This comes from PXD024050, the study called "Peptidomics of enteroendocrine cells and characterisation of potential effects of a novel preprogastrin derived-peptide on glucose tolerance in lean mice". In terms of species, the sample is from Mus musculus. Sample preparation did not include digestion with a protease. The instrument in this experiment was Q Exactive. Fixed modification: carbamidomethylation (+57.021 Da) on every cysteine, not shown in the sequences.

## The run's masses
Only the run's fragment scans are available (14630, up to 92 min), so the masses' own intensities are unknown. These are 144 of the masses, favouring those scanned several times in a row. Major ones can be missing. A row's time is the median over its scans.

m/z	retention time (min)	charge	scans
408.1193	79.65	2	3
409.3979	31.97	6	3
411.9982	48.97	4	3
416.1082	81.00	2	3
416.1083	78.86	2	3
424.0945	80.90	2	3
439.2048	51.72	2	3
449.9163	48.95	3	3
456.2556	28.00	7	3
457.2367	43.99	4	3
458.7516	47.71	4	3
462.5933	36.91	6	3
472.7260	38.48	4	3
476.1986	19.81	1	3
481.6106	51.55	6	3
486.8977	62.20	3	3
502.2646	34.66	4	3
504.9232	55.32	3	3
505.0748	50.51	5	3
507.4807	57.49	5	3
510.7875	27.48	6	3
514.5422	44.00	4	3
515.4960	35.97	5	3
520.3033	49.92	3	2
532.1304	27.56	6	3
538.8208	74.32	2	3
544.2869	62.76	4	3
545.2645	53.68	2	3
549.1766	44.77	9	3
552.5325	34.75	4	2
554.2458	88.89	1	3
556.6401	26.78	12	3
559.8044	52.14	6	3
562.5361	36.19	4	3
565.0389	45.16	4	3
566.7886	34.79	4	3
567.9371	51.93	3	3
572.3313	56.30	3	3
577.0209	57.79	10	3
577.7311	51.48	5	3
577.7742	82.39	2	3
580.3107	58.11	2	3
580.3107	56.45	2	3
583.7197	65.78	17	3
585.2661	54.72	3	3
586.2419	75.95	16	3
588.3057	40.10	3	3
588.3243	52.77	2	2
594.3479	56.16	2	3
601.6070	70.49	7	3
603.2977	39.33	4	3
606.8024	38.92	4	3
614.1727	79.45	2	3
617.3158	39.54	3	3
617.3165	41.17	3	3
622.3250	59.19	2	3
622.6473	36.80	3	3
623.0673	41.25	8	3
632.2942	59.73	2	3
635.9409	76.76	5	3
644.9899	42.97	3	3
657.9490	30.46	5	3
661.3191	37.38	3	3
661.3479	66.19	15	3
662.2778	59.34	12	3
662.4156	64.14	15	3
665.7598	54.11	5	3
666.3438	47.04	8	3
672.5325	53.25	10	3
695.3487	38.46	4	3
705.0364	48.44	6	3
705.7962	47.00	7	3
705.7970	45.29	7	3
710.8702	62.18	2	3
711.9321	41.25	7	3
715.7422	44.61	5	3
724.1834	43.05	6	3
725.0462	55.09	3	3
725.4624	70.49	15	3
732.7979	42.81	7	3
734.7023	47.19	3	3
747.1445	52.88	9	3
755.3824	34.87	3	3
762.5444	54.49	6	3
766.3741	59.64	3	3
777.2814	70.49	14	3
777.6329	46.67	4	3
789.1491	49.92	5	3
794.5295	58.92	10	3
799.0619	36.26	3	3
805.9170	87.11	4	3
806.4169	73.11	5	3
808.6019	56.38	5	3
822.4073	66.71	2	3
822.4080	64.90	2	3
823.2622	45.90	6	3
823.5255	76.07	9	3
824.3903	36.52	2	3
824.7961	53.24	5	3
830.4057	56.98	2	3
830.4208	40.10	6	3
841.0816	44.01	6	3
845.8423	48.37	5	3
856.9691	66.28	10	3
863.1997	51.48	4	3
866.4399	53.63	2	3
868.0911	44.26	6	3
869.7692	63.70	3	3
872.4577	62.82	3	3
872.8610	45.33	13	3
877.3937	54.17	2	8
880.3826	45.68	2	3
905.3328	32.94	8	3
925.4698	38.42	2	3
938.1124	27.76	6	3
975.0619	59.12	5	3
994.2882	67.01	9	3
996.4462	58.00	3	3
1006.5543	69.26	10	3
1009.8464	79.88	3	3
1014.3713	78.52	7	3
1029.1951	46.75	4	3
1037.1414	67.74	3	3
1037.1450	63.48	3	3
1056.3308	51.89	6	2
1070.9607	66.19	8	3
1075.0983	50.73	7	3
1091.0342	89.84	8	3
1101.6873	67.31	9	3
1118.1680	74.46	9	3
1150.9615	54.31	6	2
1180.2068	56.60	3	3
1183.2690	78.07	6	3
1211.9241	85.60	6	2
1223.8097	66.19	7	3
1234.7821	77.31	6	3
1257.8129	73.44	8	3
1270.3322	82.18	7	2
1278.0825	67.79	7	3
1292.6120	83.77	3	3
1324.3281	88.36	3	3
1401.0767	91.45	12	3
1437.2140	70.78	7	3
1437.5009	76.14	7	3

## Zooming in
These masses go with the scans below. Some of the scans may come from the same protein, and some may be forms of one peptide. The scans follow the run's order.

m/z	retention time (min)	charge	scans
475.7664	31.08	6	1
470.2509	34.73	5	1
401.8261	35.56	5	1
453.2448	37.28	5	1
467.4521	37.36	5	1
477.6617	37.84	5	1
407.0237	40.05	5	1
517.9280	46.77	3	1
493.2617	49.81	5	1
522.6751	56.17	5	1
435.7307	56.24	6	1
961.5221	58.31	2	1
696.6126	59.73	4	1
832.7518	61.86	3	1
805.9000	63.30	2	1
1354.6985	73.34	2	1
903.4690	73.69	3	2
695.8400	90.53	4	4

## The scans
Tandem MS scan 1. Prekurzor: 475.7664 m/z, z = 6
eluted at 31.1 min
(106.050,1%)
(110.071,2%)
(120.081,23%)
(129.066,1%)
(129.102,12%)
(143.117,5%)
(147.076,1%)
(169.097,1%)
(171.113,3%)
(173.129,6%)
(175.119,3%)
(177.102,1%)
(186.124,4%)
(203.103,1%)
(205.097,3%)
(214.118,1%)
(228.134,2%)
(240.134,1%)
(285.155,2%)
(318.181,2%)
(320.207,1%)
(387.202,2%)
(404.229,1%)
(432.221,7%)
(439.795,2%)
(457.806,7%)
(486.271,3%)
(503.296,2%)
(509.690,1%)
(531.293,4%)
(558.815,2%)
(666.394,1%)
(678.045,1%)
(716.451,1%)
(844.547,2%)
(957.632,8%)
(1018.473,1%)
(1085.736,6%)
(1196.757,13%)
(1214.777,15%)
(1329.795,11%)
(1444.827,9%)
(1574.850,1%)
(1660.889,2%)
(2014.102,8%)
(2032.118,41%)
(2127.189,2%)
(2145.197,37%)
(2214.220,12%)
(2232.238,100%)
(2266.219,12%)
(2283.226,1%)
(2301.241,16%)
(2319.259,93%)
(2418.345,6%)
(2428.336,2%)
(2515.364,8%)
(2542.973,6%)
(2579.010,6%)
Best hit: FGLNVSSISRKSEDDEKLKKRKER
Estimated probability: 99%
Protein: SAP domain-containing ribonucleoprotein (Sarnp, Q9D1J3)
Fragment matches:
120.081  F immonium
143.117  internal-GL-CO
171.113  internal-GL
175.119  y1+
177.102  a2+
186.124  internal-NV-CO
205.097  b2+
214.118  internal-NV
228.134  internal-LN
285.155  internal-GLN
318.181  b3+
404.229  a4+
432.221  b4+
503.296  a5+
531.293  b5+
678.045  y16+++
716.451  y5+
844.547  y6+
957.632  y7+
1085.736  y8+
1196.757  y9-H2O+
1214.777  y9+
1329.795  y10+
1444.827  y11+
1660.889  y13+
2014.102  y16-H2O+
2032.118  y16+
2127.189  y17-H2O+
2145.197  y17+
2214.220  y18-H2O+
2232.238  y18+
2301.241  y19-H2O+
2319.259  y19+
2515.364  y21-NH3+

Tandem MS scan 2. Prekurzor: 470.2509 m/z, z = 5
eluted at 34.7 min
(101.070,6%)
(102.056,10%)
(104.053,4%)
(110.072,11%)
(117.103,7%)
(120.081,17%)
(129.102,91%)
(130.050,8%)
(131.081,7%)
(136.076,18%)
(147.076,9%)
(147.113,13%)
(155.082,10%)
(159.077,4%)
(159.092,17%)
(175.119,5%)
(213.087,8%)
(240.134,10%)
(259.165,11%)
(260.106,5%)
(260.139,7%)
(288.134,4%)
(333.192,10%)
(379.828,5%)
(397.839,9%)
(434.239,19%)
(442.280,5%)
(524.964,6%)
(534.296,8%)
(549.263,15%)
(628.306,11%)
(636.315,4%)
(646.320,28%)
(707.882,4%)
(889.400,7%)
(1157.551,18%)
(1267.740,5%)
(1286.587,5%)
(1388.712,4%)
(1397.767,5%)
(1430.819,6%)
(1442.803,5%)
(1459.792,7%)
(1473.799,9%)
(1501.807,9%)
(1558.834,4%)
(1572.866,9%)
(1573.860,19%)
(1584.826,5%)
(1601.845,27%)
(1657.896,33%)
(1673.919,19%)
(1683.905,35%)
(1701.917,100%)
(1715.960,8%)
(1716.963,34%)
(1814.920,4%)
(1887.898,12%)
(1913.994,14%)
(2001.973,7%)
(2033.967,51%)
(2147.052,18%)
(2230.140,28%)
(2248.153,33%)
Best hit: VCEKCEKKLGRVITPDTWK
Estimated probability: 99%
Protein: Cysteine-rich PDZ-binding protein (Cript, O70333)
Fragment matches:
102.056  E immonium
129.102  y1-H2O+
147.113  y1+
159.092  W immonium
260.106  b2+
333.192  y2+
434.239  y3+
534.296  b13+++
549.263  y4+
628.306  y5-H2O+
646.320  y5+
1388.712  b11+
1673.919  a14+
1683.905  b14-H2O+
1701.917  b14+
1913.994  b16+
2230.140  y18-H2O+
2248.153  y18+

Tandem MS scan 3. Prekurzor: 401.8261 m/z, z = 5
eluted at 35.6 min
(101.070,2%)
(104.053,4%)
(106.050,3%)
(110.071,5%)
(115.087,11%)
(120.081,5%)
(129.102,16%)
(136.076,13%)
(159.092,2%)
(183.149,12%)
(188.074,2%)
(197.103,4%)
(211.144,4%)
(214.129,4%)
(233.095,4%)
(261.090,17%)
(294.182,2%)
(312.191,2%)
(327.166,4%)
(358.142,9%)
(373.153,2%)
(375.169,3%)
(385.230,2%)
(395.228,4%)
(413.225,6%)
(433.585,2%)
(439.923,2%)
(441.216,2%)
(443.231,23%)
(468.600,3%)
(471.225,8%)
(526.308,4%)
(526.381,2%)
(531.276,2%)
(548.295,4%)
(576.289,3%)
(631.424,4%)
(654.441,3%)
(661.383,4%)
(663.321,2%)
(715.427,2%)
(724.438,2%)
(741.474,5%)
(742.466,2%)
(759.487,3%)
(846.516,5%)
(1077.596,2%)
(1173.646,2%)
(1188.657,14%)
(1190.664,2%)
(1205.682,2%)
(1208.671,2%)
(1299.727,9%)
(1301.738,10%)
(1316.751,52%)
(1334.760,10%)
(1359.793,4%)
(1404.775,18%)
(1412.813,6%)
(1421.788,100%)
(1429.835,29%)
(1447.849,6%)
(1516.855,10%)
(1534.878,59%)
Best hit: MEPILGRAQYSQLRKKS
Estimated probability: 99%
Protein: Perilipin-1 (Plin1, Q8CGN5)
Fragment matches:
101.070  Q immonium
104.053  M immonium
106.050  y1+
136.076  Y immonium
211.144  y5+++
214.129  internal-GR
233.095  a2+
261.090  b2+
358.142  b3+
413.225  internal-GRAQ
443.231  a4+
471.225  b4+
526.381  internal-LRKK
631.424  y5+
741.474  y6-H2O+
742.466  y6-NH3+
759.487  y6+
846.516  y7+
1190.664  y10-H2O+
1208.671  y10+
1404.775  y12-NH3+
1421.788  y12+
1516.855  y13-H2O+
1534.878  y13+

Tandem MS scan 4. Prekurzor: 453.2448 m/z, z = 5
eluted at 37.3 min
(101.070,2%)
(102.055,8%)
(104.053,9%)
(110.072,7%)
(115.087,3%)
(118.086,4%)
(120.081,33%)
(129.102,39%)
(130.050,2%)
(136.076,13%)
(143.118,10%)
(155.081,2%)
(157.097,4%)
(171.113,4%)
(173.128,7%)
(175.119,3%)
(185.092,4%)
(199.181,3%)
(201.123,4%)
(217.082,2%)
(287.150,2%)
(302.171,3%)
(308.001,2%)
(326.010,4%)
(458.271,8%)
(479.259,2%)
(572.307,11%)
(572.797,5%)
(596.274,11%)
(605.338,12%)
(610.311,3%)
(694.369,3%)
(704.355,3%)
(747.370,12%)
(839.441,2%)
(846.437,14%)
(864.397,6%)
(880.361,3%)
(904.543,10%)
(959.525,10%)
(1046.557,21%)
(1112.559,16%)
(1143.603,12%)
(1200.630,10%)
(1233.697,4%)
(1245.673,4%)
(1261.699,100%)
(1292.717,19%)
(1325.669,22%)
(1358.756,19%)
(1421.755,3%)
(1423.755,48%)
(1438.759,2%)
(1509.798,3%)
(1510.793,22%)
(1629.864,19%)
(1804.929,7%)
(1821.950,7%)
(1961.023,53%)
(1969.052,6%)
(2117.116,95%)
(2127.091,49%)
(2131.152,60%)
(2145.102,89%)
Best hit: MPREKPARRVSDSFFRPSV
Estimated probability: 90%
Protein: Perilipin-1 (Plin1, Q8CGN5)
Fragment matches:
102.055  E immonium
104.053  M immonium
118.086  y1+
120.081  F immonium
157.097  internal-PS-CO
185.092  internal-PS
302.171  y3+
458.271  y4+
605.338  y5+
839.441  y7+
1423.755  b12+
1510.793  b13+
1804.929  b15+
1961.023  b16+
2117.116  a18+
2127.091  b18-H2O+
2131.152  y18+
2145.102  b18+

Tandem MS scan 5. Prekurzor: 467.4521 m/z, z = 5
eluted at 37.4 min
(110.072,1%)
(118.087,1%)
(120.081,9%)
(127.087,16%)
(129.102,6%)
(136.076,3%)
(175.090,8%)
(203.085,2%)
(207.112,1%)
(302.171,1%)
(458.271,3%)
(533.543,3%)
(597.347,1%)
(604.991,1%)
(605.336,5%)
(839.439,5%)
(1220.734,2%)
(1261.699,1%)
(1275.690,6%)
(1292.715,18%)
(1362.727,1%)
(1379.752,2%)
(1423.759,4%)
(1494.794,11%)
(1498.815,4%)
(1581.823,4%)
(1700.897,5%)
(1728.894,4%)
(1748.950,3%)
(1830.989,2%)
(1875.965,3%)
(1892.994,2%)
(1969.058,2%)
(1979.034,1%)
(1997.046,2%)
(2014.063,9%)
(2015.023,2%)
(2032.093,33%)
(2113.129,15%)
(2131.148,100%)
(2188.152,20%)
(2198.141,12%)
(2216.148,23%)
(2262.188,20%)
Against scan 4, this peptide measures about 71.04 Da heavier. Recurring here: scan 4's y1+, y3+, y4+, y5+, y7+ and y18+. Shifted by that mass: that scan's b12+ to 1494.794 (b13+ here), b13+ to 1581.823 (b14+ here), b15+ to 1875.965 (b16+ here), b18+ to 2216.148 (b19+ here).
Best hit: AMPREKPARRVSDSFFRPSV
Estimated probability: 99%
Protein: Perilipin-1 (Plin1, Q8CGN5)
Fragment matches:
118.087  y1+
120.081  F immonium
175.090  a2+
203.085  b2+
302.171  y3+
458.271  y4+
605.336  y5+
839.439  y7+
1494.794  b13+
1581.823  b14+
1700.897  a15+
1728.894  b15+
1748.950  y15+
1875.965  b16+
2014.063  b17-H2O+
2015.023  b17-NH3+
2113.129  y18-H2O+
2131.148  y18+
2188.152  a19+
2198.141  b19-H2O+
2216.148  b19+
2262.188  y19+

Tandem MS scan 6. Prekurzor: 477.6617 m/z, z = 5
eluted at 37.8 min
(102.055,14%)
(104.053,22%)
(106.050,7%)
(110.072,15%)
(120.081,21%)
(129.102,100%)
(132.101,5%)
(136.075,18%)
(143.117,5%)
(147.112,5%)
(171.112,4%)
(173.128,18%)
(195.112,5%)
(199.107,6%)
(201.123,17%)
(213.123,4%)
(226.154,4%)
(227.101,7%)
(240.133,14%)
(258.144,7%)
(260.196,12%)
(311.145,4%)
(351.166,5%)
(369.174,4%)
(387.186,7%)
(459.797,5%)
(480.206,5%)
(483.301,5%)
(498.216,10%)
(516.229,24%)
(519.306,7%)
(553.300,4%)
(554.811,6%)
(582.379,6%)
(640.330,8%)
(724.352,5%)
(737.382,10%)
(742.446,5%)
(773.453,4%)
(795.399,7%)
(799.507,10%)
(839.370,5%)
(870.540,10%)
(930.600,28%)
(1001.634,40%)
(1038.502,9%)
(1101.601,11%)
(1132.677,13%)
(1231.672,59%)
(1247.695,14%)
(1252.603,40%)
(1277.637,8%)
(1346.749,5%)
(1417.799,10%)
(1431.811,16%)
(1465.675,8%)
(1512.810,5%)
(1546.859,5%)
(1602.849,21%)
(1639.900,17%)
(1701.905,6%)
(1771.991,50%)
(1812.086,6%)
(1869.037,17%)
Best hit: KEEEPPEKAVDMASEKKVVKI
Estimated probability: 99%
Protein: SAP domain-containing ribonucleoprotein (Sarnp, Q9D1J3)
Fragment matches:
102.055  E immonium
104.053  M immonium
132.101  y1+
240.133  b2-H2O+
258.144  b2+
260.196  y2+
369.174  b3-H2O+
387.186  b3+
498.216  b4-H2O+
516.229  b4+
640.330  internal-PEKAVD
773.453  y14++
839.370  b7+
930.600  y8+
1001.634  y9+
1038.502  b9+
1132.677  y10+
1247.695  y11+
1252.603  b11+
1346.749  y12+
1417.799  y13+
1771.991  y16+
1869.037  y17+

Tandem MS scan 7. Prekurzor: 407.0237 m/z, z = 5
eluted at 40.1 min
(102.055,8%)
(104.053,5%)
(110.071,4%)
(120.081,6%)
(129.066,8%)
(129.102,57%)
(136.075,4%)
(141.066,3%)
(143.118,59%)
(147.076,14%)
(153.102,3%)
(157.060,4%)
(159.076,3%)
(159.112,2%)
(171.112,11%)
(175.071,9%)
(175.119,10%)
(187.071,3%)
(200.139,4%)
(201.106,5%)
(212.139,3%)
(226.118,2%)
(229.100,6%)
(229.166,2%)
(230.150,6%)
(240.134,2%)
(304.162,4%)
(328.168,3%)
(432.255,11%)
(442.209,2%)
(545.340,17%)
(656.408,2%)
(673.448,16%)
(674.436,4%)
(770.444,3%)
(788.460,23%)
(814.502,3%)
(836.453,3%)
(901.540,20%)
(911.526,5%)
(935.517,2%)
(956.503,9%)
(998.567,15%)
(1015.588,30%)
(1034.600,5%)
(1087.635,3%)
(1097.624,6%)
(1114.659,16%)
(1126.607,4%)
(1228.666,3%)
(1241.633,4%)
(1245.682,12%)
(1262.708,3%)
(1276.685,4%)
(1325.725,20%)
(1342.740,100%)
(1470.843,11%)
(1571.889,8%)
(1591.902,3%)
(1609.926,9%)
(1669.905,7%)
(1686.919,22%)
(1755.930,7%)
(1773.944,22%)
Best hit: GLSSDTKPMVNLDKLKER
Estimated probability: 99%
Protein: SAP domain-containing ribonucleoprotein (Sarnp, Q9D1J3)
Fragment matches:
102.055  E immonium
104.053  M immonium
143.118  a2+
147.076  internal-SS-CO
153.102  b2-H2O+
157.060  internal-SS-H2O
171.112  b2+
175.071  internal-SS
175.119  y1+
201.106  internal-PM-CO
229.100  internal-PM
230.150  a3+
240.134  b3-H2O+
304.162  y2+
328.168  internal-PMV
432.255  y3+
442.209  internal-PMVN
545.340  y4+
656.408  y5-NH3+
770.444  y6-H2O+
788.460  y6+
901.540  y7+
998.567  y8-NH3+
1015.588  y8+
1097.624  y9-NH3+
1114.659  y9+
1228.666  y10-NH3+
1325.725  y11-NH3+
1342.740  y11+
1470.843  y12+
1571.889  y13+
1669.905  y14-NH3+
1686.919  y14+
1755.930  y15-H2O+
1773.944  y15+

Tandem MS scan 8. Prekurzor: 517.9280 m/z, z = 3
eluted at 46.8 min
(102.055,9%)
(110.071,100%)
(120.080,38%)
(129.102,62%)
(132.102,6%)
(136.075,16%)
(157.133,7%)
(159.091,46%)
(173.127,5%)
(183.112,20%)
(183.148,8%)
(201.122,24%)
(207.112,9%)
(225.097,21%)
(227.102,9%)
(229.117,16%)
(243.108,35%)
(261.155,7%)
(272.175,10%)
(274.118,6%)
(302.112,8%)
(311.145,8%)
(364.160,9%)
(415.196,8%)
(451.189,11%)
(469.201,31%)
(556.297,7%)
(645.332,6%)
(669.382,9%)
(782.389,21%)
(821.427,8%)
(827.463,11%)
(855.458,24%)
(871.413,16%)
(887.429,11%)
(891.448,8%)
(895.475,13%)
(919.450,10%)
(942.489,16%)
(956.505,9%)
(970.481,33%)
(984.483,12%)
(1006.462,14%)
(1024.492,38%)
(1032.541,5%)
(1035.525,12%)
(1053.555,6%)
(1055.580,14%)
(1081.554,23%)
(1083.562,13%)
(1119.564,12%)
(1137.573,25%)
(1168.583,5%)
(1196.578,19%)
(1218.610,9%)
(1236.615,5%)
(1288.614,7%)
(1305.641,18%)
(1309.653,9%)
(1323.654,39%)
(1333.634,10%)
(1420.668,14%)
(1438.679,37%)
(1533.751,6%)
Best hit: LDWIHRYVPEHS
Estimated probability: 99%
Protein: Tryptase beta-2 (Tpsb2, P21845)
Fragment matches:
102.055  E immonium
110.071  H immonium
136.075  Y immonium
159.091  W immonium
201.122  a2+
225.097  y2-H2O+
227.102  internal-PE
229.117  b2+
243.108  y2+
274.118  internal-DW-CO
302.112  internal-DW
364.160  internal-PEH
415.196  b3+
451.189  y4-H2O+
469.201  y4+
556.297  internal-HRYV
821.427  b6+
887.429  y7+
1024.492  y8+
1055.580  a8+
1083.562  b8+
1119.564  y9-H2O+
1137.573  y9+
1305.641  y10-H2O+
1309.653  b10+
1323.654  y10+
1420.668  y11-H2O+
1438.679  y11+

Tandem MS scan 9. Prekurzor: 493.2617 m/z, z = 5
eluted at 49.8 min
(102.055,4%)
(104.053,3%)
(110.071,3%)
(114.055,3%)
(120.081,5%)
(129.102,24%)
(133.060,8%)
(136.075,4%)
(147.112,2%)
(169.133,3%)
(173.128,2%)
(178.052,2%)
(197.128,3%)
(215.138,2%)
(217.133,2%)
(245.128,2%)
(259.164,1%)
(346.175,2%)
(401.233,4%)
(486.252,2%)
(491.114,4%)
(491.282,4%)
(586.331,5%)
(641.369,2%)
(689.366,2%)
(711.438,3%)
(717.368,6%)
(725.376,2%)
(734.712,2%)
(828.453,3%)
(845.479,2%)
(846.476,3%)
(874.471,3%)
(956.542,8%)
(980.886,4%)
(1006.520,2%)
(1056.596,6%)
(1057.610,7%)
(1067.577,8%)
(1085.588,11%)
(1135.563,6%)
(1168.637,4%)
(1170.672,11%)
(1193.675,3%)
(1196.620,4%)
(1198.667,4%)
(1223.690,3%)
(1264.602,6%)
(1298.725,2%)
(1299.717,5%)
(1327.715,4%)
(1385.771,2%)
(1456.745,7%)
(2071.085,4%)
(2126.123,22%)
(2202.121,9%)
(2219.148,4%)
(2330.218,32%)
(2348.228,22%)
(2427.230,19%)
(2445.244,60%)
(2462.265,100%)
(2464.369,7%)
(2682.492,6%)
Best hit: (+42.01)-AASRRLMKELEEIRKCGMKN
Estimated probability: 99%
Protein: Ubiquitin-conjugating enzyme E2 L3 (Ube2l3, P68037)
Fragment matches:
102.055  E immonium
104.053  M immonium
114.055  b1+
133.060  y1+
401.233  internal-RLM
486.252  b12+++
689.366  y11++
734.712  b18+++
828.453  b7+
956.542  b8+
1006.520  y8+
1067.577  b9-H2O+
1085.588  b9+
1135.563  y9+
1170.672  a10+
1198.667  b10+
1264.602  y10+
1299.717  a11+
1327.715  b11+
1456.745  b12+
2071.085  b17+
2202.121  b18+
2330.218  b19+
2462.265  prec+

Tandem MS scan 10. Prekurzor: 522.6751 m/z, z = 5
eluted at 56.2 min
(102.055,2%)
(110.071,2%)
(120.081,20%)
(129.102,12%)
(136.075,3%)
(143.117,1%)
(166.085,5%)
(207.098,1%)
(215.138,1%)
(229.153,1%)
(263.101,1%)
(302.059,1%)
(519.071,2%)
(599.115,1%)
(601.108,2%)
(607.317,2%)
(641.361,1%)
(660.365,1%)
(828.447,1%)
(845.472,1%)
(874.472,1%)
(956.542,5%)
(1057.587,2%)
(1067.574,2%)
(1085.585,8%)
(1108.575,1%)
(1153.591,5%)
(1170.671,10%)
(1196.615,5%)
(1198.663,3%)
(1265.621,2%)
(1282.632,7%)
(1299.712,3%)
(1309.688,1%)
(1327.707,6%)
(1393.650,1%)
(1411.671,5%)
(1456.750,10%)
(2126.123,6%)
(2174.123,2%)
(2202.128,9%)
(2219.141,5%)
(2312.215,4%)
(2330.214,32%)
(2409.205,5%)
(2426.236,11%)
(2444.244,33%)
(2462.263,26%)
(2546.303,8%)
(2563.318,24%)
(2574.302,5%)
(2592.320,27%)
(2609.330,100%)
Compared with scan 9, the neutral mass is about 147.07 Da heavier. The peaks in common include that scan's b7+, b8+, b9+, b10+, b11+, b12+, b18+ and b19+. Shifted by that mass: scan 9's y8+ to 1153.591 (y9+ here), y9+ to 1282.632 (y10+ here), y10+ to 1411.671 (y11+ here).
Best hit: (+42.01)-AASRRLMKELEEIRKCGMKNF
Estimated probability: 90%
Protein: Ubiquitin-conjugating enzyme E2 L3 (Ube2l3, P68037)
Fragment matches:
102.055  E immonium
120.081  F immonium
166.085  y1+
263.101  y2-NH3+
519.071  prec-H2O^5
828.447  b7+
956.542  b8+
1057.587  a9+
1067.574  b9-H2O+
1085.585  b9+
1153.591  y9+
1170.671  a10+
1198.663  b10+
1282.632  y10+
1299.712  a11+
1309.688  b11-H2O+
1327.707  b11+
1411.671  y11+
1456.750  b12+
2174.123  a18+
2202.128  b18+
2312.215  b19-H2O+
2330.214  b19+
2426.236  b20-H2O+
2444.244  b20+
2609.330  prec+

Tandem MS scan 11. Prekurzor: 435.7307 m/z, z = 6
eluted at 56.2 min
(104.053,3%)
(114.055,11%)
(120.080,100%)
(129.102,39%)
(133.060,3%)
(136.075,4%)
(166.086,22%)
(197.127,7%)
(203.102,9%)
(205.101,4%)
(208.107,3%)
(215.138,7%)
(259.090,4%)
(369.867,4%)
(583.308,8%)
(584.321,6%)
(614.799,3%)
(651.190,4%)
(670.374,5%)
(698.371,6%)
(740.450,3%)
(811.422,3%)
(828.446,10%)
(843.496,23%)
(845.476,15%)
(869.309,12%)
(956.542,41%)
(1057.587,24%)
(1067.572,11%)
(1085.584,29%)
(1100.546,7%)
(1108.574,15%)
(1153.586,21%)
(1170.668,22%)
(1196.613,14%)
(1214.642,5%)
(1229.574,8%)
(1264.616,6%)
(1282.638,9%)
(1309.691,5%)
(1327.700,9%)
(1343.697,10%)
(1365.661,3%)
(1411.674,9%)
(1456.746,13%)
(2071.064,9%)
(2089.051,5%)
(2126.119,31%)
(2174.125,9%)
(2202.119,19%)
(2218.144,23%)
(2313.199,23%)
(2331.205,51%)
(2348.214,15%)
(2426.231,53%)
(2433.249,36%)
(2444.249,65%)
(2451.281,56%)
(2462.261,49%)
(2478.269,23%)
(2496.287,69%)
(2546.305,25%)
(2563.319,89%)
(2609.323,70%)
The same neutral mass as scan 10, in a different charge state and at about the same time. Shared peaks include that scan's b11+, b12+, b18+, b20+, y1+, y9+, y10+ and y11+.
Best hit: (+42.01)-AASRRLMKELEEIRKCGMKNF
Estimated probability: 99%
Protein: Ubiquitin-conjugating enzyme E2 L3 (Ube2l3, P68037)
Fragment matches:
104.053  M immonium
114.055  b1+
120.080  F immonium
166.086  y1+
259.090  internal-EE
584.321  b5+
811.422  b7-NH3+
828.446  b7+
956.542  b8+
1057.587  a9+
1067.572  b9-H2O+
1085.584  b9+
1153.586  y9+
1264.616  y10-H2O+
1282.638  y10+
1309.691  b11-H2O+
1327.700  b11+
1411.674  y11+
1456.746  b12+
2071.064  b17+
2174.125  a18+
2202.119  b18+
2313.199  b19-NH3+
2426.231  b20-H2O+
2444.249  b20+
2478.269  y20-H2O+
2496.287  y20+
2609.323  prec+

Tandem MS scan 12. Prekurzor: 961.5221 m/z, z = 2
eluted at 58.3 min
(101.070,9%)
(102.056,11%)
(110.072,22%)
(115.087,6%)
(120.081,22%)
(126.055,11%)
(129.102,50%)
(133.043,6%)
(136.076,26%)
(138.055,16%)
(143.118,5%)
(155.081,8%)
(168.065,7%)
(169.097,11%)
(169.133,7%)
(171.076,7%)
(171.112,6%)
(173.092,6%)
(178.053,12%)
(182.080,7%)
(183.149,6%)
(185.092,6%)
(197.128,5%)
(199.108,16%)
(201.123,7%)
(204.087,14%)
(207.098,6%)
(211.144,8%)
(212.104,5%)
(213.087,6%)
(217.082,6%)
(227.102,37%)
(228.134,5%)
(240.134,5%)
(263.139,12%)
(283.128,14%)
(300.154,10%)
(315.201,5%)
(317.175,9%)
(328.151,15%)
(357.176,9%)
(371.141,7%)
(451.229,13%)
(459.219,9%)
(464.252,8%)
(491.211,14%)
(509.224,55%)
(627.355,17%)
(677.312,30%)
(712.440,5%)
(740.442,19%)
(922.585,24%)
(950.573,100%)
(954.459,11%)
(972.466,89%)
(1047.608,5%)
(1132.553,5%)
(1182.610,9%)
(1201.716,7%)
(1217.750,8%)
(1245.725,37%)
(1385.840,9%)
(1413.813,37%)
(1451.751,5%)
Best hit: TAGIQRIPLPPTPAPETY
Estimated probability: 90%
Protein: KH domain-containing, RNA-binding, signal transduction-associated protein 1 (Khdrbs1, Q60749)
Fragment matches:
101.070  Q immonium
102.056  E immonium
136.076  Y immonium
143.118  internal-GI-CO
155.081  b2-H2O+
169.097  internal-PA
171.112  internal-GI
173.092  b2+
182.080  y1+
183.149  internal-IP-CO
199.108  internal-PT
211.144  internal-IP
212.104  b3-H2O+
227.102  internal-PE
283.128  y2+
328.151  internal-PET
464.252  internal-PPTPA
491.211  y4-H2O+
509.224  y4+
627.355  b6+
677.312  y6+
712.440  a7+
740.442  b7+
922.585  a9+
950.573  b9+
954.459  y9-H2O+
972.466  y9+
1182.610  y11+
1245.725  b12+
1413.813  b14+

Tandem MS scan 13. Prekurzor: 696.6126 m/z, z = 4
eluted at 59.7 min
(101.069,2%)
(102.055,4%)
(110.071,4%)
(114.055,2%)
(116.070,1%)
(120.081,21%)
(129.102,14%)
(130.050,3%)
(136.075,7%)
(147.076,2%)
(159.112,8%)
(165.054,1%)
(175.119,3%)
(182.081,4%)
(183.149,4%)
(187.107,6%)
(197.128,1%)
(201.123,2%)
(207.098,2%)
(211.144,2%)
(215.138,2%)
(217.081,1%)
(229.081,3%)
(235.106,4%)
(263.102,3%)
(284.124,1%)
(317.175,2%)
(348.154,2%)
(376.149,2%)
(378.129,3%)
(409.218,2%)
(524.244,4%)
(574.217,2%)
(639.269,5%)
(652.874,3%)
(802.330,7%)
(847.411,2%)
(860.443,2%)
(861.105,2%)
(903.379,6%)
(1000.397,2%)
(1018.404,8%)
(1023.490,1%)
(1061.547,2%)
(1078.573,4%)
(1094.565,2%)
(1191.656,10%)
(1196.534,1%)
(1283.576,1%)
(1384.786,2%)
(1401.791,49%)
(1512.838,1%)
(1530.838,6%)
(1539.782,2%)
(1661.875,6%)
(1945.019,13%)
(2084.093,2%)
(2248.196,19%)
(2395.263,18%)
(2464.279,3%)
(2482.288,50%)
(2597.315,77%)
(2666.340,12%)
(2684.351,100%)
Best hit: VSDSFFRPSVMEPILGRAQYSQLR
Estimated probability: 99%
Protein: Perilipin-1 (Plin1, Q8CGN5)
Fragment matches:
102.055  E immonium
120.081  F immonium
136.075  Y immonium
159.112  a2+
175.119  y1+
183.149  internal-PI-CO
187.107  b2+
211.144  internal-PI
235.106  internal-SF
284.124  b3-H2O+
652.874  y11++
1023.490  b9+
1061.547  y9-NH3+
1078.573  y9+
1191.656  y10+
1401.791  y12+
1530.838  y13+
1661.875  y14+
1945.019  y17+
2084.093  y18-NH3+
2248.196  y19+
2395.263  y20+
2464.279  y21-H2O+
2482.288  y21+
2597.315  y22+
2666.340  y23-H2O+
2684.351  y23+

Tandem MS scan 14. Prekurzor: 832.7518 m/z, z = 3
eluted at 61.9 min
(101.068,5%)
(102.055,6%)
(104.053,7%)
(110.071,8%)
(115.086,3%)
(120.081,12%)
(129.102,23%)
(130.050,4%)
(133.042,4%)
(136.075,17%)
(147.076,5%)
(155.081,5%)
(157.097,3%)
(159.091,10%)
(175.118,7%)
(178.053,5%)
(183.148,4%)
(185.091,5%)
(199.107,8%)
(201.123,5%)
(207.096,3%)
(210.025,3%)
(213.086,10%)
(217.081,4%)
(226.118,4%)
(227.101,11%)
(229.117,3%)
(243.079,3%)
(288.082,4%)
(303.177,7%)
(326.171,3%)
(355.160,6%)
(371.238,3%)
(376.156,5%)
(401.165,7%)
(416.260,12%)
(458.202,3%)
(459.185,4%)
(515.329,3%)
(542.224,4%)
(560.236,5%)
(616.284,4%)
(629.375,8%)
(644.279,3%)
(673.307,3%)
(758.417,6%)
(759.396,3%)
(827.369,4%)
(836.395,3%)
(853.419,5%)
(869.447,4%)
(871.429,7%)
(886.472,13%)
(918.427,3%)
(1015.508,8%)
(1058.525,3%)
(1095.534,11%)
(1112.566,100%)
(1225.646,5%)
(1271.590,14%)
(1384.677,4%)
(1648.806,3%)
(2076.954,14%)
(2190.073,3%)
Best hit: (+42.01)-SMNKGPTLLDGDLPEQENVLQR
Estimated probability: 99%
Protein: Perilipin-1 (Plin1, Q8CGN5)
Fragment matches:
102.055  a1+
104.053  M immonium
130.050  b1+
155.081  internal-GP
175.118  y1+
199.107  internal-PT
201.123  internal-LD-CO
227.101  internal-PE
229.117  internal-LD
243.079  b2-H2O+
288.082  internal-DGD
303.177  y2+
326.171  internal-DLP
355.160  internal-PEQ
401.165  internal-LDGD
416.260  y3+
515.329  y4+
629.375  y5+
758.417  y6+
853.419  b8-H2O+
869.447  y7-NH3+
871.429  b8+
886.472  y7+
1015.508  y8+
1095.534  y9-NH3+
1112.566  y9+
1225.646  y10+
1271.590  b12+
1384.677  b13+

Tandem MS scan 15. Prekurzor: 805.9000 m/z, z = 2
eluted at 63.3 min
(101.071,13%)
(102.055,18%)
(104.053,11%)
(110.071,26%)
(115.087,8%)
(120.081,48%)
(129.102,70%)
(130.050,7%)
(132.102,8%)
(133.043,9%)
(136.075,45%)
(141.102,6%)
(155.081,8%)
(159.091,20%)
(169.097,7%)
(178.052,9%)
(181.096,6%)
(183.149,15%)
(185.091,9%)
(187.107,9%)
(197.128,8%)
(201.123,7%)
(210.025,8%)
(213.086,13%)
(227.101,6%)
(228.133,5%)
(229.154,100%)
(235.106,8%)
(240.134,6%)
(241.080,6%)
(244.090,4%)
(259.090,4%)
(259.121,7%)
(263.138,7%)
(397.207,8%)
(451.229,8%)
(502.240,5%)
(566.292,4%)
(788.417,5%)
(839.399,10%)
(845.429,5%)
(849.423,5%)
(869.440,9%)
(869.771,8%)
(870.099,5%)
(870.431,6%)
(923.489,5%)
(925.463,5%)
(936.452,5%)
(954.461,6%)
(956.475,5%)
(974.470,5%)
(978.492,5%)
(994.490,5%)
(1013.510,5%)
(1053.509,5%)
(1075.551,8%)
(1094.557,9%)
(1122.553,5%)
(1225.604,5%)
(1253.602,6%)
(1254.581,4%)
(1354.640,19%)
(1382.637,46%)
Relative to scan 13, this peptide measures about 1172.64 Da lighter. Recurring here: scan 13's b2+. Moved by the same mass: scan 13's y12+ to 229.154 (y2+ here), y19+ to 1075.551 (y9+ here).
Best hit: VSDSFFRPSVMEPI
Estimated probability: 99%
Protein: Perilipin-1 (Plin1, Q8CGN5)
Fragment matches:
102.055  E immonium
104.053  M immonium
120.081  F immonium
132.102  y1+
169.097  b2-H2O+
187.107  b2+
229.154  y2+
839.399  b7+
936.452  b8+
1075.551  y9+
1094.557  a10+
1122.553  b10+
1225.604  a11+
1253.602  b11+
1354.640  a12+
1382.637  b12+

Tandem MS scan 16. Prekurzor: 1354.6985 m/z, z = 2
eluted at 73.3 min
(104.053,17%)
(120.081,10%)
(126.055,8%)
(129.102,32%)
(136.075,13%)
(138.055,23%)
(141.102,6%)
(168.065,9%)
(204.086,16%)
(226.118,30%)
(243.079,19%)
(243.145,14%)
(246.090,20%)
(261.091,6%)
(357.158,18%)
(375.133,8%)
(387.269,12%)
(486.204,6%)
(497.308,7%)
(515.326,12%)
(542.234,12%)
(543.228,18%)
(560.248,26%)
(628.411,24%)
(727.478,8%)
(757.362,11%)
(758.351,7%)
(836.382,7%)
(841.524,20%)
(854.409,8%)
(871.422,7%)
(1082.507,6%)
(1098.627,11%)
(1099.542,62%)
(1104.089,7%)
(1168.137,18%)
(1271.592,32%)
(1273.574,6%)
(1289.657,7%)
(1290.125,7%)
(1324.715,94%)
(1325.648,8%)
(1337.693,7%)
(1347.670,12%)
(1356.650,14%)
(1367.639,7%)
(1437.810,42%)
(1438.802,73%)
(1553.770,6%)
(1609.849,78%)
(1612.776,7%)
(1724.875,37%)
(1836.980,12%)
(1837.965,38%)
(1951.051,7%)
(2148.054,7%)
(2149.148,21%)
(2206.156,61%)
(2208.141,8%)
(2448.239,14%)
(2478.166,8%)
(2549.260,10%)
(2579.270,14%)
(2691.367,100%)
Against scan 14, this peptide measures about 212.15 Da heavier. The peaks in common include scan 14's b8+ and b12+. Moved by the same mass: scan 14's y1+ to 387.269 (y3+ here), y2+ to 515.326 (y4+ here), y3+ to 628.411 (y5+ here), y4+ to 727.478 (y6+ here), y5+ to 841.524 (y7+ here).
Best hit: (+42.01)-SMNKGPTLLDGDLPEQENVLQRVL
Estimated probability: 99%
Protein: Perilipin-1 (Plin1, Q8CGN5)
Fragment matches:
104.053  M immonium
243.079  b2-H2O+
243.145  internal-NK
246.090  internal-MN
261.091  b2+
375.133  b3+
387.269  y3+
486.204  b4-NH3+
515.326  y4+
542.234  b5-H2O+
543.228  b5-NH3+
560.248  b5+
628.411  y5+
727.478  y6+
758.351  b7+
841.524  y7+
854.409  b8-NH3+
871.422  b8+
1082.507  b10-NH3+
1098.627  y9+
1099.542  b10+
1271.592  b12+
1324.715  y11+
1367.639  b13-NH3+
1437.810  y12+
1438.802  y12+ M+1
1609.849  y14+
1724.875  y15+
1837.965  y16+
1951.051  y17+
2149.148  y19+
2206.156  y20+

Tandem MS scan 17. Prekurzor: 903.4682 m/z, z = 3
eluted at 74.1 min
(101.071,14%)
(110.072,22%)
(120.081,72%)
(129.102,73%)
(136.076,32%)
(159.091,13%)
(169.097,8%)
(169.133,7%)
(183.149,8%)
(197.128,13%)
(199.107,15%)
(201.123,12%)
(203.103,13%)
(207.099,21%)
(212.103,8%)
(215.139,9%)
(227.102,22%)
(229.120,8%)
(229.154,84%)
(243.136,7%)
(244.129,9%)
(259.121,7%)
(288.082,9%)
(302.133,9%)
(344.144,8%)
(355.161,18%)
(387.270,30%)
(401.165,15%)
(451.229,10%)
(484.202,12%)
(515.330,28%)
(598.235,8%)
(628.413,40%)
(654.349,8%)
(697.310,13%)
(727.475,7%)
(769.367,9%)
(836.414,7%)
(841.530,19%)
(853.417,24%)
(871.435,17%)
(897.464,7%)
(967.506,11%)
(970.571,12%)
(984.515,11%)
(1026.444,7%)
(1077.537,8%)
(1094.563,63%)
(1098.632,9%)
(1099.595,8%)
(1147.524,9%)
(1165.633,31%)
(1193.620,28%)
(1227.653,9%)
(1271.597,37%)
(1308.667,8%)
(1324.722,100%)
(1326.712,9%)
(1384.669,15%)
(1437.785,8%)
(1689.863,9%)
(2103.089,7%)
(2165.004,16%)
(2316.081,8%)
The same neutral mass as scan 16, at another charge. The peaks in common include that scan's y3+, y4+, y5+, y6+, y7+, y9+, y11+ and y12+.
Best hit: (+42.01)-SMNKGPTLLDGDLPEQENVLQRVL
Estimated probability: 99%
Protein: Perilipin-1 (Plin1, Q8CGN5)
Fragment matches:
101.071  Q immonium
288.082  internal-DGD
355.161  internal-PEQ
387.270  y3+
401.165  internal-LDGD
484.202  internal-PEQE
515.330  y4+
628.413  y5+
654.349  y11-NH3++
697.310  internal-PEQENV
727.475  y6+
841.530  y7+
853.417  b8-H2O+
871.435  b8+
897.464  prec-H2O+++
967.506  b9-NH3+
970.571  y8+
984.515  b9+
1094.563  y20-H2O++
1098.632  y9+
1227.653  y10+
1271.597  b12+
1324.722  y11+
1384.669  b13+
1437.785  y12+

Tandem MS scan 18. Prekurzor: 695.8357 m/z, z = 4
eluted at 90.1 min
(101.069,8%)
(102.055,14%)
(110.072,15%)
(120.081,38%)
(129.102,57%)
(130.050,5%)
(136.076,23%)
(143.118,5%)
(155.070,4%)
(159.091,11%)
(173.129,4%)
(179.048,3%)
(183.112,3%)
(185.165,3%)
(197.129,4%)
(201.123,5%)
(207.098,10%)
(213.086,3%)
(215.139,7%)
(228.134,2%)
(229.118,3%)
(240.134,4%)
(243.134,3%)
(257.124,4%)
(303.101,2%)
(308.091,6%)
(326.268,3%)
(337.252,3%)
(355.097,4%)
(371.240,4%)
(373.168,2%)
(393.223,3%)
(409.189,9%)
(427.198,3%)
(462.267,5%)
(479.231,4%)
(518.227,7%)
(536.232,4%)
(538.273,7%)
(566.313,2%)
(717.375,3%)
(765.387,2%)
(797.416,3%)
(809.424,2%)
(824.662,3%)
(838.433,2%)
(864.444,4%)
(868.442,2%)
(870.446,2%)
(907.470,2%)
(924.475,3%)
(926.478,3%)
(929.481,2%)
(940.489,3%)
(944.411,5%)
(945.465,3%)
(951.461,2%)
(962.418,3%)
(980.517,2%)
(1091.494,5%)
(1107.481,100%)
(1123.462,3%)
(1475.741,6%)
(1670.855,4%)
Best hit: unknown

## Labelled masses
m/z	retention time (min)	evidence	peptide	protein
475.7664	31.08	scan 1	FGLNVSSISRKSEDDEKLKKRKER	Sarnp
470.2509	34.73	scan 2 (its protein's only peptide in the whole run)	VCEKCEKKLGRVITPDTWK	Cript (rests on one peptide)
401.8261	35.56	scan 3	MEPILGRAQYSQLRKKS	Plin1
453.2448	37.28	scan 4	MPREKPARRVSDSFFRPSV	Plin1
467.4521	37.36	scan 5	AMPREKPARRVSDSFFRPSV	Plin1
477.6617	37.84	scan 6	KEEEPPEKAVDMASEKKVVKI	Sarnp
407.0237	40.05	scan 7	GLSSDTKPMVNLDKLKER	Sarnp
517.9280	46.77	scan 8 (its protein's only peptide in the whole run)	LDWIHRYVPEHS	Tpsb2 (rests on one peptide)
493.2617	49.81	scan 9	(+42.01)-AASRRLMKELEEIRKCGMKN	Ube2l3
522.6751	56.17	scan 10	(+42.01)-AASRRLMKELEEIRKCGMKNF	Ube2l3
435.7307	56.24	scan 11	(+42.01)-AASRRLMKELEEIRKCGMKNF	Ube2l3
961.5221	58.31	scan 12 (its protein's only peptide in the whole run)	TAGIQRIPLPPTPAPETY	Khdrbs1 (rests on one peptide)
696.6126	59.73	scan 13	VSDSFFRPSVMEPILGRAQYSQLR	Plin1
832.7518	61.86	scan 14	(+42.01)-SMNKGPTLLDGDLPEQENVLQR	Plin1
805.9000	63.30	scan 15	VSDSFFRPSVMEPI	Plin1
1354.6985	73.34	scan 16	(+42.01)-SMNKGPTLLDGDLPEQENVLQRVL	Plin1
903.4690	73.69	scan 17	(+42.01)-SMNKGPTLLDGDLPEQENVLQRVL	Plin1
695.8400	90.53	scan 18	unknown	-

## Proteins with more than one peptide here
- Scans 1, 6 and 7: 3 peptides of SAP domain-containing ribonucleoprotein (Sarnp, Q9D1J3). These scans cover residues 73-93, 136-153 and 157-180 of its 210 residues.
- Scans 3, 4, 5, 13, 14, 15, 16 and 17: 7 peptides of Perilipin-1 (Plin1, Q8CGN5). These scans cover residues 2-25 and 481-517 of its 517 residues.
- Scans 9, 10 and 11: 2 peptides of Ubiquitin-conjugating enzyme E2 L3 (Ube2l3, P68037). These scans cover residues 2-22 of its 154 residues.